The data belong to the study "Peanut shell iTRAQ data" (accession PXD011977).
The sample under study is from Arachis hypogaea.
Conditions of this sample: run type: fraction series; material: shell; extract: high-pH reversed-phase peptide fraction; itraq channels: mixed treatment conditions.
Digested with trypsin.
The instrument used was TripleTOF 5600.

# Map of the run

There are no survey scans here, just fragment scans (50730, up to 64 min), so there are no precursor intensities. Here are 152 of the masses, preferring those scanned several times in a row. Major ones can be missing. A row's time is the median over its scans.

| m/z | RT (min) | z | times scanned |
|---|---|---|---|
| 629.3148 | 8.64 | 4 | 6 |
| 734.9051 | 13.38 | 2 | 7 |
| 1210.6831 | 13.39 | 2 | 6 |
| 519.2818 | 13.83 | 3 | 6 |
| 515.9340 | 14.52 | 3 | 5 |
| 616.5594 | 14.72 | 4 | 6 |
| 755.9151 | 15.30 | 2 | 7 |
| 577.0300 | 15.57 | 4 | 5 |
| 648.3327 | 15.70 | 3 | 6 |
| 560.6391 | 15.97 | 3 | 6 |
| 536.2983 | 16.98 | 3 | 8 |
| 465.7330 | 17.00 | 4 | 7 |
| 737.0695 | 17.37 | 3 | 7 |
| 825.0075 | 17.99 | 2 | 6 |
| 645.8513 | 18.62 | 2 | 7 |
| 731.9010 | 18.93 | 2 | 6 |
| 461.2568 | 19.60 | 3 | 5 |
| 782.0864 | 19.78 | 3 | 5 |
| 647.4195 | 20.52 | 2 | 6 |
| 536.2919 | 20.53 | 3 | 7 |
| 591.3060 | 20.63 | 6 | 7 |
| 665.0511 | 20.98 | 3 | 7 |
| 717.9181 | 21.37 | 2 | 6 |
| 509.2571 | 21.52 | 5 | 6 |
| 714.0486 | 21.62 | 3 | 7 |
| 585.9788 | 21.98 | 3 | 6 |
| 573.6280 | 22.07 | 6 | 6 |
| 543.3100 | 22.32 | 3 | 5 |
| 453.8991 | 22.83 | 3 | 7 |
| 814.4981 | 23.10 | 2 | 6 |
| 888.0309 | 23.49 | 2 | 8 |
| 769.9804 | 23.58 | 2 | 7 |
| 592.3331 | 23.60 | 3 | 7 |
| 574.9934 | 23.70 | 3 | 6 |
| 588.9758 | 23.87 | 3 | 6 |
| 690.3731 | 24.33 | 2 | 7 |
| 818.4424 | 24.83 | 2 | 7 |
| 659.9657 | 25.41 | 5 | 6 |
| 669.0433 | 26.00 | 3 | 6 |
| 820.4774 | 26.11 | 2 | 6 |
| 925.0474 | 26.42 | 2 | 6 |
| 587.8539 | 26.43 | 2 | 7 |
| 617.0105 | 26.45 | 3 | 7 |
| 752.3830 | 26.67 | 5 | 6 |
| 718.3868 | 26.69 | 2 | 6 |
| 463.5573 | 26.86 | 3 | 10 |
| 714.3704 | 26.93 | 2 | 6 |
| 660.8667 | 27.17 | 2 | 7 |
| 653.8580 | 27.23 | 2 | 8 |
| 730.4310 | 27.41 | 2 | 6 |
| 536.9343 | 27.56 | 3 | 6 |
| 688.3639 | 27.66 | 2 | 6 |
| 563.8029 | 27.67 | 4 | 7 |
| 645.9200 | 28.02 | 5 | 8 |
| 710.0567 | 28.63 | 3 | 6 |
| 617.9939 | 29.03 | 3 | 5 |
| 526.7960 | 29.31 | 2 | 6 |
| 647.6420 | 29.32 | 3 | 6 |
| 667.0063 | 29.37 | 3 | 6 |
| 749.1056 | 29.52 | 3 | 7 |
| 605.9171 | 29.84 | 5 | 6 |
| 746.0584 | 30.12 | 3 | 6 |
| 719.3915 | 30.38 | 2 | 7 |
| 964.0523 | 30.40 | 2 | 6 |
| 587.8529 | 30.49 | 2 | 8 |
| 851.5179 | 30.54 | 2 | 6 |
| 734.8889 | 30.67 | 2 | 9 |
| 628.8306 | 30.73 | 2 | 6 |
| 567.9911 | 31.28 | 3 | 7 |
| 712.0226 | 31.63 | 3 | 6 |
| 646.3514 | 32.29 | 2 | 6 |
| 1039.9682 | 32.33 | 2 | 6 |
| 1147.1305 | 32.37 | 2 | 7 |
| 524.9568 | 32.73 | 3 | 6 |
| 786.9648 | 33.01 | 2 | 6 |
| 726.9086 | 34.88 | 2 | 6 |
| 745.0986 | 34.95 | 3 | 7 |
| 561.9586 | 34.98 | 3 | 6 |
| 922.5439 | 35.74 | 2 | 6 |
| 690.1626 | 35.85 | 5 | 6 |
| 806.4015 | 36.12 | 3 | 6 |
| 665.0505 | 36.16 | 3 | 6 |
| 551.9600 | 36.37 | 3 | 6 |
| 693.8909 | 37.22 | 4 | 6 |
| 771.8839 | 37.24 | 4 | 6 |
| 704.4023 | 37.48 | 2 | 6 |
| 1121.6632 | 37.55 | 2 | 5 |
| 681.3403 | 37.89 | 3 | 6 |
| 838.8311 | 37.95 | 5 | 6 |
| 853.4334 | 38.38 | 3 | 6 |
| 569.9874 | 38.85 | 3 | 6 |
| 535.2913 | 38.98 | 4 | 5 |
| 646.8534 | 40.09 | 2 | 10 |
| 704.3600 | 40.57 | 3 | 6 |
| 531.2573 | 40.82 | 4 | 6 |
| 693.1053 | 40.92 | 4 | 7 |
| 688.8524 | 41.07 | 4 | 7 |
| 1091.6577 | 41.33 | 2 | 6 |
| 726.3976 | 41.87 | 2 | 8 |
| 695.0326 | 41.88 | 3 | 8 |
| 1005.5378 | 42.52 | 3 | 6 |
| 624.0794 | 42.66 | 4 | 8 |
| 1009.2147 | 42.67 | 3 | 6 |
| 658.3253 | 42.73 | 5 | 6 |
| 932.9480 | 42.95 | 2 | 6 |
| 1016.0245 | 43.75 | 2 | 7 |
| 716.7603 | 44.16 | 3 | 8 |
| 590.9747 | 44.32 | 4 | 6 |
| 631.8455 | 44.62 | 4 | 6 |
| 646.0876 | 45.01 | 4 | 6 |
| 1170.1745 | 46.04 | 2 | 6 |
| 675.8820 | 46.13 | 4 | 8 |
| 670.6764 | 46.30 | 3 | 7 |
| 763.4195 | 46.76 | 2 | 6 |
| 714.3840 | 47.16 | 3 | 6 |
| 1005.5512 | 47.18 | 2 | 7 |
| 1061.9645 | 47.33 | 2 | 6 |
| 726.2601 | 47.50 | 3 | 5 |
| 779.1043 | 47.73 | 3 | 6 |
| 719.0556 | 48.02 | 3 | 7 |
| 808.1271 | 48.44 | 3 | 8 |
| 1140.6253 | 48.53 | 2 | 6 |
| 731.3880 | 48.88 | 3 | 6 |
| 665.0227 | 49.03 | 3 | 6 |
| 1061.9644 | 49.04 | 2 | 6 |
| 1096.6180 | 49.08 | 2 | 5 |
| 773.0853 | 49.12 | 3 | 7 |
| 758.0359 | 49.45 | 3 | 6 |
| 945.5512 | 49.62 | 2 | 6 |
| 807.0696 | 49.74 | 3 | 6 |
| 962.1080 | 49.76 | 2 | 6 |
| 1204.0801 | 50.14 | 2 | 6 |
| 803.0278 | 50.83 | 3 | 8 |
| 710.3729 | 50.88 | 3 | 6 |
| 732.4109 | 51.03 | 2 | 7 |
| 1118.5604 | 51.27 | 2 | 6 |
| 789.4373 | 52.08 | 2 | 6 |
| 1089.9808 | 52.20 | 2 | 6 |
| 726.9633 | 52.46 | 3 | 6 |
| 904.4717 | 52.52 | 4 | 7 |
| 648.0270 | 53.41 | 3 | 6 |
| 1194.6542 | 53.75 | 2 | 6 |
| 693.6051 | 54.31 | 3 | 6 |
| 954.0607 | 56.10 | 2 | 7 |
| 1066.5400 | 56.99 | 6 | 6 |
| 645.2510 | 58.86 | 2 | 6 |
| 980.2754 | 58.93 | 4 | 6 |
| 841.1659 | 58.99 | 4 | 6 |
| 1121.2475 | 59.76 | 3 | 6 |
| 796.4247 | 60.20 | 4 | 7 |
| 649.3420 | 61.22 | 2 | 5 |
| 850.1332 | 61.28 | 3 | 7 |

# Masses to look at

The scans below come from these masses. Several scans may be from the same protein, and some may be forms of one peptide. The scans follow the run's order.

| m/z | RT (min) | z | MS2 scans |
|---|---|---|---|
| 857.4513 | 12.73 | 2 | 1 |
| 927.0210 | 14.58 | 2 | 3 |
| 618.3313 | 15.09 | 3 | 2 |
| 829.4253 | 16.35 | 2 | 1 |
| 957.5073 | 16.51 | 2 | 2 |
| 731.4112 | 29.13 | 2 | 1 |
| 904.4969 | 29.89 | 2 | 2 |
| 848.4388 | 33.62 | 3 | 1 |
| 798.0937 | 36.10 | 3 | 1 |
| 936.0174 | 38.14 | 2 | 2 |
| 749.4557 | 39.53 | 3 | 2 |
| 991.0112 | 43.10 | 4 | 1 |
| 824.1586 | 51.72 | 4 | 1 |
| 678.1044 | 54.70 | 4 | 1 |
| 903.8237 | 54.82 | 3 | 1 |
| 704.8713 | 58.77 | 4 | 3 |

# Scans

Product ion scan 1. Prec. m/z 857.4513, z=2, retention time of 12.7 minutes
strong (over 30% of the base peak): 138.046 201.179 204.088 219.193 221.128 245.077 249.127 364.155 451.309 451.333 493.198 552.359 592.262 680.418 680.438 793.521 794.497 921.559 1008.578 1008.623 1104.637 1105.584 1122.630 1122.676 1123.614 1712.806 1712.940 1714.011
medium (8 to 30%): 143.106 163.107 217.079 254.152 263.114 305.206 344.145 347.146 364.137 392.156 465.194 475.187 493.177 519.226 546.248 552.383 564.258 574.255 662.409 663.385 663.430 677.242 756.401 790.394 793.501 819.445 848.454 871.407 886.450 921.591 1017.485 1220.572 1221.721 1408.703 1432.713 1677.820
Matched peaks:
m/z 451.309: y1 +K[iTRAQ8plex]
m/z 552.359: y2 +T
m/z 680.418: y3 +Q
m/z 793.501: y4 +L
m/z 921.559: y5 +Q
m/z 1008.578: y6 +S
m/z 1122.630: y7 +N
m/z 1221.721: y8 +V
m/z 249.127: b2 +TF
m/z 364.155: b3 +D
m/z 493.198: b4 +E
m/z 592.262: b5 +V
m/z 662.409: y3-H2O
m/z 663.385: y3-NH3
m/z 1104.637: y7-H2O
m/z 1105.584: y7-NH3
m/z 475.187: b4-H2O
m/z 574.255: b5-H2O
m/z 221.128: a2
m/z 465.194: a4
m/z 564.258: a5
m/z 848.454: p-H2O++
m/z 344.145: int. DEV
ID: TFDEVNSQLQTK[iTRAQ8plex]
P(correct): 0.99
Source protein: ATP synthase subunit d, mitochondrial (Ahy_A09g041504, A0A444XT34)

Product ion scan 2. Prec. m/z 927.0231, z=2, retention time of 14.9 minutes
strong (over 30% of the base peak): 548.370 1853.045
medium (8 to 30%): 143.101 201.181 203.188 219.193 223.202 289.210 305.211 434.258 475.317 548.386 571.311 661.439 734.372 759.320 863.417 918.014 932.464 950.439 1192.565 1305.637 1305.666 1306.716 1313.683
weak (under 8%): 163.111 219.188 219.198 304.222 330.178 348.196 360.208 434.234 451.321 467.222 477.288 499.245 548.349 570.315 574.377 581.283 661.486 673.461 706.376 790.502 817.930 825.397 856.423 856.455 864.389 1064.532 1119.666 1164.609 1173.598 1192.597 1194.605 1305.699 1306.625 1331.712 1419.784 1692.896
Matched peaks:
m/z 451.321: y1 +K[iTRAQ8plex]
m/z 548.370: y2 +P
m/z 790.502: y4 +EI
m/z 1119.666: y7 +ESI
m/z 1419.784: y9 +HY
m/z 434.258: b1 +[iTRAQ8plex]-E
m/z 571.311: b2 +H
m/z 734.372: b3 +Y
m/z 863.417: b4 +E
m/z 950.439: b5 +S
m/z 1192.565: b7 +IE
m/z 1305.666: b8 +I
m/z 706.376: a3
m/z 918.014: p-H2O++
m/z 305.211: whole tag
ID: [iTRAQ8plex]-EHYESIEIPK[iTRAQ8plex]
P(correct): 0.99
Source protein: ATP synthase subunit d, mitochondrial (Ahy_A09g041504, A0A444XT34)

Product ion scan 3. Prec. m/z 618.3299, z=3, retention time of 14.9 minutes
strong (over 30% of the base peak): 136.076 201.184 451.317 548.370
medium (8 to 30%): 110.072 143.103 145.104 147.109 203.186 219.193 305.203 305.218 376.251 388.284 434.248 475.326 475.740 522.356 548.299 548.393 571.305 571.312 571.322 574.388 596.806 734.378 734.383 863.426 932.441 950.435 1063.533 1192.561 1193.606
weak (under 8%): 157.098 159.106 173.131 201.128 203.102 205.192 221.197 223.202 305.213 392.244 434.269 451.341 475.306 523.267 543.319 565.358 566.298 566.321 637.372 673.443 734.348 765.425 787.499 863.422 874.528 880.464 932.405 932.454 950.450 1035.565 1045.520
The same neutral mass as scan 2, at another charge and at about the same time. Recurring here: scan 2's b2, b3, b4, b5, y1 and y2.
Matched peaks:
m/z 451.317: y1 +K[iTRAQ8plex]
m/z 548.370: y2 +P
m/z 571.312: b2 +[iTRAQ8plex]-EH
m/z 734.378: b3 +Y
m/z 863.422: b4 +E
m/z 950.450: b5 +S
m/z 1063.533: b6 +I
m/z 932.441: b5-H2O
m/z 1045.520: b6-H2O
m/z 523.267: b6-H2O++
m/z 543.319: a2
m/z 110.072: H immonium
m/z 136.076: Y immonium
m/z 305.213: whole tag
ID: [iTRAQ8plex]-EHYESIEIPK[iTRAQ8plex]
P(correct): 0.99
Source protein: ATP synthase subunit d, mitochondrial (Ahy_A09g041504, A0A444XT34)

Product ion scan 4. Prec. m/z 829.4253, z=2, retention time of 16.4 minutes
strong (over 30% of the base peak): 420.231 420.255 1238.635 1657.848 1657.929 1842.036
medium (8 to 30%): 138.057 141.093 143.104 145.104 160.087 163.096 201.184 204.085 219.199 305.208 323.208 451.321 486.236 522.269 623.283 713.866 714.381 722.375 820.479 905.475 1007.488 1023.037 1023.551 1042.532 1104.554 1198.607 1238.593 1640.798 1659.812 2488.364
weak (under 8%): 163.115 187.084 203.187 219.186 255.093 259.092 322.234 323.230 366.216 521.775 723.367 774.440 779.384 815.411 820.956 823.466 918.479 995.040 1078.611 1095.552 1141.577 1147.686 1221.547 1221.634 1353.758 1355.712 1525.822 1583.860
Matched peaks:
m/z 1238.635: y11
m/z 905.475: b5
m/z 1042.532: b6 +H
m/z 521.775: b6++
m/z 1141.577: b7 +V
m/z 1198.607: b8 +G
m/z 713.866: b10++ +ID
m/z 1525.822: b11 +V
ID: [iTRAQ8plex]-DPPYQHVGIDVN
P(correct): 0.75
Source protein: Galactose-binding lectin (DS421_19g665060, A0A6B9VBU0), if the peptide is right

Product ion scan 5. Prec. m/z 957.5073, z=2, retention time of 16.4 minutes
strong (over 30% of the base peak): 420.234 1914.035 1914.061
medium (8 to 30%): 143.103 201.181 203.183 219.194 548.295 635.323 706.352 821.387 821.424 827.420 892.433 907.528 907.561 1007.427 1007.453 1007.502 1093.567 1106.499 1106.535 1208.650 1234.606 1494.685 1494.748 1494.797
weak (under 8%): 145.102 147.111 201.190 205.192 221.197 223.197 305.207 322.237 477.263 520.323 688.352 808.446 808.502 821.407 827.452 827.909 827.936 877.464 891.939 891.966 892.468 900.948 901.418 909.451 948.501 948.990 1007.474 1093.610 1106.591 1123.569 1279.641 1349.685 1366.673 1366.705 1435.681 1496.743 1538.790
Matched peaks:
m/z 907.528: y5
m/z 1093.610: y7 +AD
m/z 1208.650: y8 +D
m/z 1279.641: y9 +A
m/z 1366.705: y10 +S
m/z 1494.748: y12 +GA
m/z 420.234: b1 +[iTRAQ8plex]-D
m/z 477.263: b2 +G
m/z 548.295: b3 +A
m/z 635.323: b4 +S
m/z 706.352: b5 +A
m/z 821.387: b6 +D
m/z 892.433: b7 +A
m/z 1007.453: b8 +D
m/z 1106.535: b9 +V
m/z 1538.790: b10 +K[iTRAQ8plex]
m/z 827.420: b11++ +D
m/z 891.939: b12++ +E
m/z 1349.685: y10-NH3
m/z 688.352: b5-H2O
m/z 948.501: p-H2O++
m/z 948.990: p-NH3++
ID: [iTRAQ8plex]-DGASADADVK[iTRAQ8plex]DEL
P(correct): 0.99
Source protein: Endoplasmin homolog (Ahy_A07g034704, A0A445CCH7)

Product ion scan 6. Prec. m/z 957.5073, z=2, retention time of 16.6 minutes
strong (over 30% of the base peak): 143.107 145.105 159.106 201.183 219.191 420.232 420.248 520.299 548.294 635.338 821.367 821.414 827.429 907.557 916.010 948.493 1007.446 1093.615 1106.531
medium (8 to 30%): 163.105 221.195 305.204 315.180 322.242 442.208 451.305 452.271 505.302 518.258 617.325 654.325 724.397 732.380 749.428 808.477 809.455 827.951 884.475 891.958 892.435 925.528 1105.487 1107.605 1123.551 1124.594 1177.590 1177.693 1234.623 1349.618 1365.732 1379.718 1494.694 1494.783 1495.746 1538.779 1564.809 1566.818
Same precursor as scan 5 and at about the same time. Recurring here: scan 5's b3, b4, b7, b8, b9, b11++, b12++ and y7.
Matched peaks:
m/z 808.477: y4
m/z 907.557: y5 +V
m/z 1093.615: y7 +AD
m/z 1494.783: y12
m/z 420.232: b1 +[iTRAQ8plex]-D
m/z 548.294: b3 +GA
m/z 635.338: b4 +S
m/z 821.414: b6 +AD
m/z 892.435: b7 +A
m/z 1007.446: b8 +D
m/z 1106.531: b9 +V
m/z 827.429: b11++ +K[iTRAQ8plex]D
m/z 891.958: b12++ +E
m/z 617.325: b4-H2O
m/z 520.299: a3
m/z 948.493: p-H2O++
ID: [iTRAQ8plex]-DGASADADVK[iTRAQ8plex]DEL
P(correct): 0.99
Source protein: Endoplasmin homolog (Ahy_A07g034704, A0A445CCH7)

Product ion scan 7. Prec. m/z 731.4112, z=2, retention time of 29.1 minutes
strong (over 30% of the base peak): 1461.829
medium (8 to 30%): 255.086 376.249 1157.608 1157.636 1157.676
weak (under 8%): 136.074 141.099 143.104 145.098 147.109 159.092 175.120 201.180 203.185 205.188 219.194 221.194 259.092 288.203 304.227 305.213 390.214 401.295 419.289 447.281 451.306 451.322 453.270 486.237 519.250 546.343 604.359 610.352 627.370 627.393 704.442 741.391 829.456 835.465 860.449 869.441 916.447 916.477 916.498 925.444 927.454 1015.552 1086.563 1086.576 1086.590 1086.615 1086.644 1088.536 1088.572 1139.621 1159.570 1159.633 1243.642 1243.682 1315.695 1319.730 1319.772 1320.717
Matched peaks:
m/z 175.120: y1 +R
m/z 288.203: y2 +L
m/z 627.393: y5 +PEL
m/z 829.456: y7 +AM
m/z 916.498: y8 +S
m/z 1015.552: y9 +V
m/z 1086.590: y10 +A
m/z 376.249: b1 +[iTRAQ8plex]-A
m/z 447.281: b2 +A
m/z 835.465: b6
m/z 610.352: y5-NH3
m/z 741.391: y6-NH3
m/z 419.289: a2
m/z 1461.829: p
m/z 305.213: whole tag
ID: [iTRAQ8plex]-AAVSAMPELLR
P(correct): 0.99
Source protein: Mitogen-activated protein kinase (Ahy_B03g061716, A0A444ZRX3)

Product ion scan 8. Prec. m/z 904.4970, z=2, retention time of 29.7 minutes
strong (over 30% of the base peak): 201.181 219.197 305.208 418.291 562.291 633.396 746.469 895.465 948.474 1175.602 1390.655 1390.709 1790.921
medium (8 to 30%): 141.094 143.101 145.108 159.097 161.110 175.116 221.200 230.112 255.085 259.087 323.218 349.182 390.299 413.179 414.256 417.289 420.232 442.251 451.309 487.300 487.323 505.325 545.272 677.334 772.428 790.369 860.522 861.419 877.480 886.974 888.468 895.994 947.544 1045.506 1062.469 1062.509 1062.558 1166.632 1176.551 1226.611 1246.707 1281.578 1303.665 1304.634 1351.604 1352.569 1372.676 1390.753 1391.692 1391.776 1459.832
Matched peaks:
m/z 175.116: y1 +R
m/z 349.182: y3 +SS
m/z 562.291: y5 +NV
m/z 677.334: y6 +D
m/z 948.474: y9 +SAI
m/z 1062.509: y10 +N
m/z 1175.602: y11 +L
m/z 1303.665: y12 +Q
m/z 1390.709: y13 +S
m/z 418.291: b1 +[iTRAQ8plex]-I
m/z 505.325: b2 +S
m/z 633.396: b3 +Q
m/z 746.469: b4 +L
m/z 860.522: b5 +N
m/z 947.544: b6 +S
m/z 1246.707: b9 +AID
m/z 1459.832: b11 +NV
m/z 545.272: y5-NH3
m/z 1045.506: y10-NH3
m/z 1372.676: y13-H2O
m/z 487.323: b2-H2O
m/z 390.299: a1
m/z 895.994: p-NH3++
ID: [iTRAQ8plex]-ISQLNSAIDNVSSR
P(correct): 0.99
Source protein: Low-density receptor-like protein (Ahy_A05g024897, A0A445D7H1)

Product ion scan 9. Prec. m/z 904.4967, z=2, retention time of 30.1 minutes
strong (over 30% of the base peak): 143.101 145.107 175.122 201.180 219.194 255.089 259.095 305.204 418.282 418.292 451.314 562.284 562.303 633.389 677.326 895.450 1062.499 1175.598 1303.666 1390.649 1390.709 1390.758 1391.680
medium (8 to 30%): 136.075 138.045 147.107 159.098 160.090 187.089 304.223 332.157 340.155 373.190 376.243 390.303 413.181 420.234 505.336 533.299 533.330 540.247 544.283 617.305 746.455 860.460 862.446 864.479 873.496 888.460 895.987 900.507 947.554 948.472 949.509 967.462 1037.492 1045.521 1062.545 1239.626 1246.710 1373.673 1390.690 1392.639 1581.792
Same precursor as scan 8 and at about the same time. Shared peaks include scan 8's y1, y5, y6, y9, y10, y11, y12 and y13.
Matched peaks:
m/z 175.122: y1 +R
m/z 562.303: y5
m/z 677.326: y6 +D
m/z 948.472: y9 +SAI
m/z 1062.499: y10 +N
m/z 1175.598: y11 +L
m/z 1303.666: y12 +Q
m/z 1390.690: y13 +S
m/z 418.292: b1 +[iTRAQ8plex]-I
m/z 505.336: b2 +S
m/z 633.389: b3 +Q
m/z 947.554: b6 +LNS
m/z 1246.710: b9 +AID
m/z 332.157: y3-NH3
m/z 544.283: y5-H2O
m/z 1373.673: y13-NH3
m/z 390.303: a1
m/z 895.987: p-NH3++
ID: [iTRAQ8plex]-ISQLNSAIDNVSSR
P(correct): 0.99
Source protein: Low-density receptor-like protein (Ahy_A05g024897, A0A445D7H1)

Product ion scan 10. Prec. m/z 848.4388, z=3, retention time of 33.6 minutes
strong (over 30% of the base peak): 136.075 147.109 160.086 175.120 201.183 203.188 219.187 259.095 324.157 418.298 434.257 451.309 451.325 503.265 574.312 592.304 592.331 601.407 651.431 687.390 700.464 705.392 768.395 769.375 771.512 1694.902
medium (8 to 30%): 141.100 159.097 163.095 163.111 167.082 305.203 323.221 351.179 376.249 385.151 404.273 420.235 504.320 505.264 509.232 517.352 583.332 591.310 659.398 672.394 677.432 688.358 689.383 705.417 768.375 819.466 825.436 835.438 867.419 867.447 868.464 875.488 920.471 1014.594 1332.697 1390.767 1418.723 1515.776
Matched peaks:
m/z 175.120: y1 +R
m/z 601.407: y5
m/z 700.464: y6 +V
m/z 771.512: y7 +A
m/z 1014.594: y9 +EN
m/z 1418.723: y13
m/z 1515.776: y14 +P
m/z 434.257: b1 +[iTRAQ8plex]-E
m/z 592.331: b3 +AS
m/z 705.417: b4 +L
m/z 574.312: b3-H2O
m/z 687.390: b4-H2O
m/z 324.157: int. PPE
ID: [iTRAQ8plex]-EASLPPEPSSDDENAVTLLVR
P(correct): 0.99
Source protein: UBX domain-containing protein (Ahy_B05g079185, A0A444Z952)

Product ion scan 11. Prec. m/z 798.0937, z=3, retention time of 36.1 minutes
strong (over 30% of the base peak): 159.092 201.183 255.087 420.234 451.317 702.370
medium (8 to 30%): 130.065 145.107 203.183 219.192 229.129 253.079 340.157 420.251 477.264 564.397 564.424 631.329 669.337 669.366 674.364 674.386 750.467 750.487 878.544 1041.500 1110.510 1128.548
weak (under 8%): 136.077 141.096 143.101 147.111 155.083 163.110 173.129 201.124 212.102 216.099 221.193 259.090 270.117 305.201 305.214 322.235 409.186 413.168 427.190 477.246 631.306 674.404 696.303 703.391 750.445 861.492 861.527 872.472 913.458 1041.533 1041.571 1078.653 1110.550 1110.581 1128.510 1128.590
Matched peaks:
m/z 451.317: y1 +K[iTRAQ8plex]
m/z 564.397: y2 +L
m/z 750.487: y3 +W
m/z 878.544: y4 +Q
m/z 1078.653: y6 +TV
m/z 420.234: b1 +[iTRAQ8plex]-D
m/z 477.264: b2 +G
m/z 631.329: b4 +PG
m/z 702.370: b5 +A
m/z 913.458: b8 +PGG
m/z 1041.533: b9 +Q
m/z 1128.548: b10 +S
m/z 861.527: y4-NH3
m/z 872.472: y13-H2O++
m/z 1110.550: b10-H2O
m/z 155.083: int. GP
m/z 173.129: int. TV-CO
m/z 201.124: int. TV
m/z 212.102: int. GPG
m/z 216.099: int. QS
m/z 427.190: int. PGGQS
m/z 159.092: W immonium
m/z 305.214: whole tag
ID: [iTRAQ8plex]-DGPGAPGGQSWTVQWLK[iTRAQ8plex]
P(correct): 0.99
Source protein: L-ascorbate peroxidase (Ahy_A07g033732, A0A445CA13)

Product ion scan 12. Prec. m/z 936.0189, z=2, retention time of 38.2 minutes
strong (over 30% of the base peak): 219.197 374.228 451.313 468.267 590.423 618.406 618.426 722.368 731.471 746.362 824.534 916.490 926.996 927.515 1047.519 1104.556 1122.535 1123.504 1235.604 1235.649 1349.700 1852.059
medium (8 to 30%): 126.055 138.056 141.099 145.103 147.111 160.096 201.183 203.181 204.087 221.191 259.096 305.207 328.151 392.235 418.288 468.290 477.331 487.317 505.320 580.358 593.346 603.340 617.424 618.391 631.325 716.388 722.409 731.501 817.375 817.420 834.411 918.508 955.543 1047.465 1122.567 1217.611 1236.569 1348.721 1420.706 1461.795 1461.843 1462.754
Matched peaks:
m/z 451.313: y1 +K[iTRAQ8plex]
m/z 824.534: y4 +PYL
m/z 955.543: y5 +M
m/z 468.267: b1 +[iTRAQ8plex]-Y
m/z 746.362: b3 +YD
m/z 916.490: b5 +AV
m/z 1047.519: b6 +M
m/z 1420.706: b9 +PYL
m/z 603.340: a2
m/z 926.996: p-H2O++
m/z 927.515: p-NH3++
ID: [iTRAQ8plex]-YYDAVMPYLK[iTRAQ8plex]
P(correct): 0.98
Source protein: Mitogen-activated protein kinase (Ahy_B03g061716, A0A444ZRX3)

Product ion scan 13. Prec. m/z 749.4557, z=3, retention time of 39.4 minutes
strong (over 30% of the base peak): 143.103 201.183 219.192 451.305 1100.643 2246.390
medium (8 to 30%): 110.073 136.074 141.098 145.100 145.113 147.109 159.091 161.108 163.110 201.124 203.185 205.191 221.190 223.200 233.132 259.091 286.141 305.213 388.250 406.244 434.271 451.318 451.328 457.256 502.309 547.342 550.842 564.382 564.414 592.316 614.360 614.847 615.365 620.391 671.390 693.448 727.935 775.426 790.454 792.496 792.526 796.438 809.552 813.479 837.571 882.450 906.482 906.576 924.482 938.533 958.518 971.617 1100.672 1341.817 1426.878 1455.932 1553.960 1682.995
Matched peaks:
m/z 451.318: y1 +K[iTRAQ8plex]
m/z 693.448: y3 +EL
m/z 792.526: y4 +V
m/z 1100.643: b4
m/z 550.842: b4++
m/z 1341.817: b6 +QL
m/z 671.390: b6++
m/z 727.935: b7++ +L
m/z 1553.960: b8 +V
m/z 1682.995: b9 +E
m/z 388.250: y4-NH3++
m/z 2246.390: p
m/z 305.213: whole tag
ID: [iTRAQ8plex]-TK[iTRAQ8plex]FDQLLVELK[iTRAQ8plex]
P(correct): 0.99
Source protein: ATP synthase subunit d, mitochondrial (Ahy_A09g041504, A0A444XT34)

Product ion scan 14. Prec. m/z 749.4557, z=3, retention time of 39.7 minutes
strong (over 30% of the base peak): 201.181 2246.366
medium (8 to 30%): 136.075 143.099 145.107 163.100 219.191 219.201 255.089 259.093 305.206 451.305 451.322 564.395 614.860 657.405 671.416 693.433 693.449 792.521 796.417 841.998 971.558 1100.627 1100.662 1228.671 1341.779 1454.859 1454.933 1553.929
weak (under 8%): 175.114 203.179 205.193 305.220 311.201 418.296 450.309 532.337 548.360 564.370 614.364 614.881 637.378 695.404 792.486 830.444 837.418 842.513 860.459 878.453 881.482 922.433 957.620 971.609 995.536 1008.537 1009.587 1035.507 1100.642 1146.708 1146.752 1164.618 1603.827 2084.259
Same precursor as scan 13 and at about the same time. Shared peaks include that scan's b4, b8, y1, y3 and y4.
Matched peaks:
m/z 451.322: y1 +K[iTRAQ8plex]
m/z 564.395: y2 +L
m/z 693.449: y3 +E
m/z 792.521: y4 +V
m/z 1146.752: y7 +QLL
m/z 1100.662: b4
m/z 614.860: b5++ +Q
m/z 1341.779: b6 +L
m/z 671.416: b6++
m/z 1454.859: b7 +L
m/z 1553.929: b8 +V
m/z 841.998: b9++ +E
m/z 957.620: a3
m/z 695.404: int. K[iTRAQ8plex]FD
ID: [iTRAQ8plex]-TK[iTRAQ8plex]FDQLLVELK[iTRAQ8plex]
P(correct): 0.99
Source protein: ATP synthase subunit d, mitochondrial (Ahy_A09g041504, A0A444XT34)

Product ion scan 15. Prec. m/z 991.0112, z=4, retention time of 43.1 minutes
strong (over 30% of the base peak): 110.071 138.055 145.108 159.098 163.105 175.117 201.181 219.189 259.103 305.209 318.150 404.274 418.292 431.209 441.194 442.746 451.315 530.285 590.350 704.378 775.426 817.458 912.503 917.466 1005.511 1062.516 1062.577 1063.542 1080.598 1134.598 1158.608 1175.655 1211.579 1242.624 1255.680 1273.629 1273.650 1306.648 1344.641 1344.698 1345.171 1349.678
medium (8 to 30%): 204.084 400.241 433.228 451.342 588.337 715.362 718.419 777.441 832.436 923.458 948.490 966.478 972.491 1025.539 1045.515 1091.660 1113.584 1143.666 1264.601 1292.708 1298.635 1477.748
Matched peaks:
m/z 175.117: y1 +R
m/z 704.378: y6
m/z 817.458: y7 +I
m/z 948.490: y8 +M
m/z 1005.511: y9 +G
m/z 1062.516: y10 +G
m/z 1349.678: y13 +SSI
m/z 1477.748: y14 +Q
m/z 1344.698: y25++
m/z 418.292: b1 +[iTRAQ8plex]-L
m/z 590.350: b3 +GD
m/z 775.426: b5 +QG
m/z 530.285: b7++ +HF
m/z 1158.608: b8 +V
m/z 1273.650: b9 +D
m/z 1242.624: b20++
m/z 1306.648: b21++ +Q
m/z 1045.515: y10-NH3
m/z 110.071: H immonium
m/z 305.209: whole tag
ID: [iTRAQ8plex]-LGDQGHFVDPLIDRDAPFADQSSIGGMINQSSLR
P(correct): 0.90
Source protein: GYF domain-containing protein (Ahy_B06g084684, A0A444YSH4)

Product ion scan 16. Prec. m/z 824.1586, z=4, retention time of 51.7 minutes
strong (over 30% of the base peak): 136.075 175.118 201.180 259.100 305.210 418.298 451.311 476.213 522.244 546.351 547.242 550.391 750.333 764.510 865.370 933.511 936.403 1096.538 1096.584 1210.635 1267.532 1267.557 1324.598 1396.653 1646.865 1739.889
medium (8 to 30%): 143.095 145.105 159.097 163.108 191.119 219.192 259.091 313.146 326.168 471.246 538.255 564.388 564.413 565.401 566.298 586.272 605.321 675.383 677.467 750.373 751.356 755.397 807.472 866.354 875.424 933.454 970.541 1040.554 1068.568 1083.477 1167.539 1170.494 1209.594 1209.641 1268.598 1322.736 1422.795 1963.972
Matched peaks:
m/z 175.118: y1 +R
m/z 522.244: y4 +ESM
m/z 750.333: y6 +LD
m/z 865.370: y7 +D
m/z 936.403: y8 +A
m/z 1083.477: y9 +F
m/z 1170.494: y10 +S
m/z 1267.557: y11 +P
m/z 1324.598: y12 +G
m/z 418.298: b1 +[iTRAQ8plex]-L
m/z 546.351: b2 +Q
m/z 933.511: b7
m/z 1096.538: b8 +Y
m/z 1209.641: b9 +L
m/z 1322.736: b10 +L
m/z 476.213: int. PSQY
m/z 136.075: Y immonium
m/z 305.210: whole tag
m/z 1210.635: b9 isotope
ID: [iTRAQ8plex]-LQESGGGYLLVPSQYAGPSFADLDESMR as its M+2 isotope
P(correct): 0.90
Other contenders: [iTRAQ8plex]-LQESGGGYLLVPSQ[Deamidated]YAGPSFADLDESMR as its M+1 isotope, 0.05
Source protein: Mitochondrial glycoprotein (Ahy_A07g031283, A0A445C3F6)

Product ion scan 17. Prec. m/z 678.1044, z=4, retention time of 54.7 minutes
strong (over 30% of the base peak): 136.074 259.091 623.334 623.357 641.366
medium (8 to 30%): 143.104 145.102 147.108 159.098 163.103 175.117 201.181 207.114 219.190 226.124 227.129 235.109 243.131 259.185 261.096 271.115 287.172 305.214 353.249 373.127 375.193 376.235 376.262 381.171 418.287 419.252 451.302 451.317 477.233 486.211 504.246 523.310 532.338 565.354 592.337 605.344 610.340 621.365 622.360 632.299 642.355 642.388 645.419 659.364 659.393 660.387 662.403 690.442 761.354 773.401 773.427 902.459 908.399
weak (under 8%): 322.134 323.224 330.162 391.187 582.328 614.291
Matched peaks:
m/z 451.317: y1 +K[iTRAQ8plex]
m/z 565.354: y2 +N
m/z 523.310: b2 +[iTRAQ8plex]-AF
m/z 610.340: b3 +S
m/z 773.401: b4 +Y
m/z 902.459: b5 +E
m/z 592.337: b3-H2O
m/z 136.074: Y immonium
ID: [iTRAQ8plex]-AFSYEESASILEELGLTNK[iTRAQ8plex]
P(correct): 0.90
Source protein: UBX domain-containing protein (Ahy_B05g079185, A0A444Z952)

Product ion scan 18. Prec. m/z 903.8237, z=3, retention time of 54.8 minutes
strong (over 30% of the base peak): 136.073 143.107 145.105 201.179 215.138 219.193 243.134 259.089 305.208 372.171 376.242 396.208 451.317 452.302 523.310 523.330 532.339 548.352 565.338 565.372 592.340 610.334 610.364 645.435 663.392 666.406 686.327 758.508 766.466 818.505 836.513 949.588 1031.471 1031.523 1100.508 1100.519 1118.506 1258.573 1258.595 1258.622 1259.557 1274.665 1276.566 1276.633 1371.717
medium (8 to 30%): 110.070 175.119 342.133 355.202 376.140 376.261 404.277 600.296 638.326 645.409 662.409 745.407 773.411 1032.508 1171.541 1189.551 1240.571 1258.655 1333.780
The same neutral mass as scan 17, in a different charge state and at about the same time. Recurring here: scan 17's b2, b4 and y1.
Matched peaks:
m/z 451.317: y1 +K[iTRAQ8plex]
m/z 565.372: y2 +N
m/z 666.406: y3 +T
m/z 836.513: y5 +GL
m/z 949.588: y6 +L
m/z 523.310: b2 +[iTRAQ8plex]-AF
m/z 773.411: b4 +SY
m/z 1189.551: b8
m/z 818.505: y5-H2O
m/z 592.340: b3-H2O
m/z 1100.519: b7-H2O
m/z 1171.541: b8-H2O
m/z 1258.595: b9-H2O
m/z 136.073: Y immonium
ID: [iTRAQ8plex]-AFSYEESASILEELGLTNK[iTRAQ8plex]
P(correct): 0.90
Source protein: UBX domain-containing protein (Ahy_B05g079185, A0A444Z952)

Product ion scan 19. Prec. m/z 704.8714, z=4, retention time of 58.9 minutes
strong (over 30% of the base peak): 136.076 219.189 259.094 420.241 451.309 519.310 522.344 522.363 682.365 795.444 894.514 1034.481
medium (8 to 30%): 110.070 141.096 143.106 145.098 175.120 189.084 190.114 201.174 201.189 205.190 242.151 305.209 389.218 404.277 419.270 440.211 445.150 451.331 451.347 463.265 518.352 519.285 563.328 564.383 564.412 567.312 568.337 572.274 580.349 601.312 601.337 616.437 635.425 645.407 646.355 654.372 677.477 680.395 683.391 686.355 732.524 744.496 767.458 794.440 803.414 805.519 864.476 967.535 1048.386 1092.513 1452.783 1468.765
Matched peaks:
m/z 451.309: y1 +K[iTRAQ8plex]
m/z 564.412: y2 +I
m/z 677.477: y3 +I
m/z 420.241: b1 +[iTRAQ8plex]-D
m/z 519.310: b2 +V
m/z 682.365: b3 +Y
m/z 795.444: b4 +L
m/z 894.514: b5 +V
m/z 654.372: a3
m/z 767.458: a4
m/z 110.070: H immonium
m/z 136.076: Y immonium
m/z 305.209: whole tag
ID: [iTRAQ8plex]-DVYLVYELMDTDLHQIIK[iTRAQ8plex]
P(correct): 0.90
Source protein: Mitogen-activated protein kinase (Ahy_B03g061716, A0A444ZRX3)

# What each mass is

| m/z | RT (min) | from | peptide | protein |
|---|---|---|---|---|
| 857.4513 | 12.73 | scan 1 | TFDEVNSQLQTK[iTRAQ8plex] | ATP synthase subunit d, mitochondrial (A0A444XT34) |
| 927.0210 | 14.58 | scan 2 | [iTRAQ8plex]-EHYESIEIPK[iTRAQ8plex] | ATP synthase subunit d, mitochondrial (A0A444XT34) |
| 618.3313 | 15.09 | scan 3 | [iTRAQ8plex]-EHYESIEIPK[iTRAQ8plex] | ATP synthase subunit d, mitochondrial (A0A444XT34) |
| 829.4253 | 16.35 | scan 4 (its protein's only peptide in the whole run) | [iTRAQ8plex]-DPPYQHVGIDVN (uncertain) | Galactose-binding lectin (A0A6B9VBU0), if the peptide is right (rests on one peptide) |
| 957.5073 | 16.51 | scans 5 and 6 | [iTRAQ8plex]-DGASADADVK[iTRAQ8plex]DEL | Endoplasmin homolog (A0A445CCH7) |
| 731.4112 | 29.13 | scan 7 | [iTRAQ8plex]-AAVSAMPELLR | Mitogen-activated protein kinase (A0A444ZRX3) |
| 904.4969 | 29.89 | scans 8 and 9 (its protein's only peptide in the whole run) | [iTRAQ8plex]-ISQLNSAIDNVSSR | Low-density receptor-like protein (A0A445D7H1) (rests on one peptide) |
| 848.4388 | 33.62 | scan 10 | [iTRAQ8plex]-EASLPPEPSSDDENAVTLLVR | UBX domain-containing protein (A0A444Z952) |
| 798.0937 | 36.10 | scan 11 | [iTRAQ8plex]-DGPGAPGGQSWTVQWLK[iTRAQ8plex] | L-ascorbate peroxidase (A0A445CA13) |
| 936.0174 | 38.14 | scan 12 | [iTRAQ8plex]-YYDAVMPYLK[iTRAQ8plex] | Mitogen-activated protein kinase (A0A444ZRX3) |
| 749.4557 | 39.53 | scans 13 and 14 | [iTRAQ8plex]-TK[iTRAQ8plex]FDQLLVELK[iTRAQ8plex] | ATP synthase subunit d, mitochondrial (A0A444XT34) |
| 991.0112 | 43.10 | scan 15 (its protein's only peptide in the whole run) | [iTRAQ8plex]-LGDQGHFVDPLIDRDAPFADQSSIGGMINQSSLR | GYF domain-containing protein (A0A444YSH4) (rests on one peptide) |
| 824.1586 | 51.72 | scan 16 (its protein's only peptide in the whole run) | [iTRAQ8plex]-LQESGGGYLLVPSQYAGPSFADLDESMR as its M+2 isotope | Mitochondrial glycoprotein (A0A445C3F6) (rests on one peptide) |
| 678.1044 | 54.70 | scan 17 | [iTRAQ8plex]-AFSYEESASILEELGLTNK[iTRAQ8plex] | UBX domain-containing protein (A0A444Z952) |
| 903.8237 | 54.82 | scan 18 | [iTRAQ8plex]-AFSYEESASILEELGLTNK[iTRAQ8plex] | UBX domain-containing protein (A0A444Z952) |
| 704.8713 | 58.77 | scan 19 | [iTRAQ8plex]-DVYLVYELMDTDLHQIIK[iTRAQ8plex] | Mitogen-activated protein kinase (A0A444ZRX3) |

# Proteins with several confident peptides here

- Scans 1, 2, 3, 13 and 14: 3 peptides of ATP synthase subunit d, mitochondrial (Ahy_A09g041504, A0A444XT34). These scans cover residues 43-54, 81-90 and 101-111 of its 168 residues.
- Scans 7, 12 and 19: 3 peptides of Mitogen-activated protein kinase (Ahy_B03g061716, A0A444ZRX3). These scans cover residues 542-551, 688-698 and 1147-1164 of its 1407 residues.
- Scans 10, 17 and 18: 2 peptides of UBX domain-containing protein (Ahy_B05g079185, A0A444Z952). These scans cover residues 524-544 and 589-607 of its 616 residues.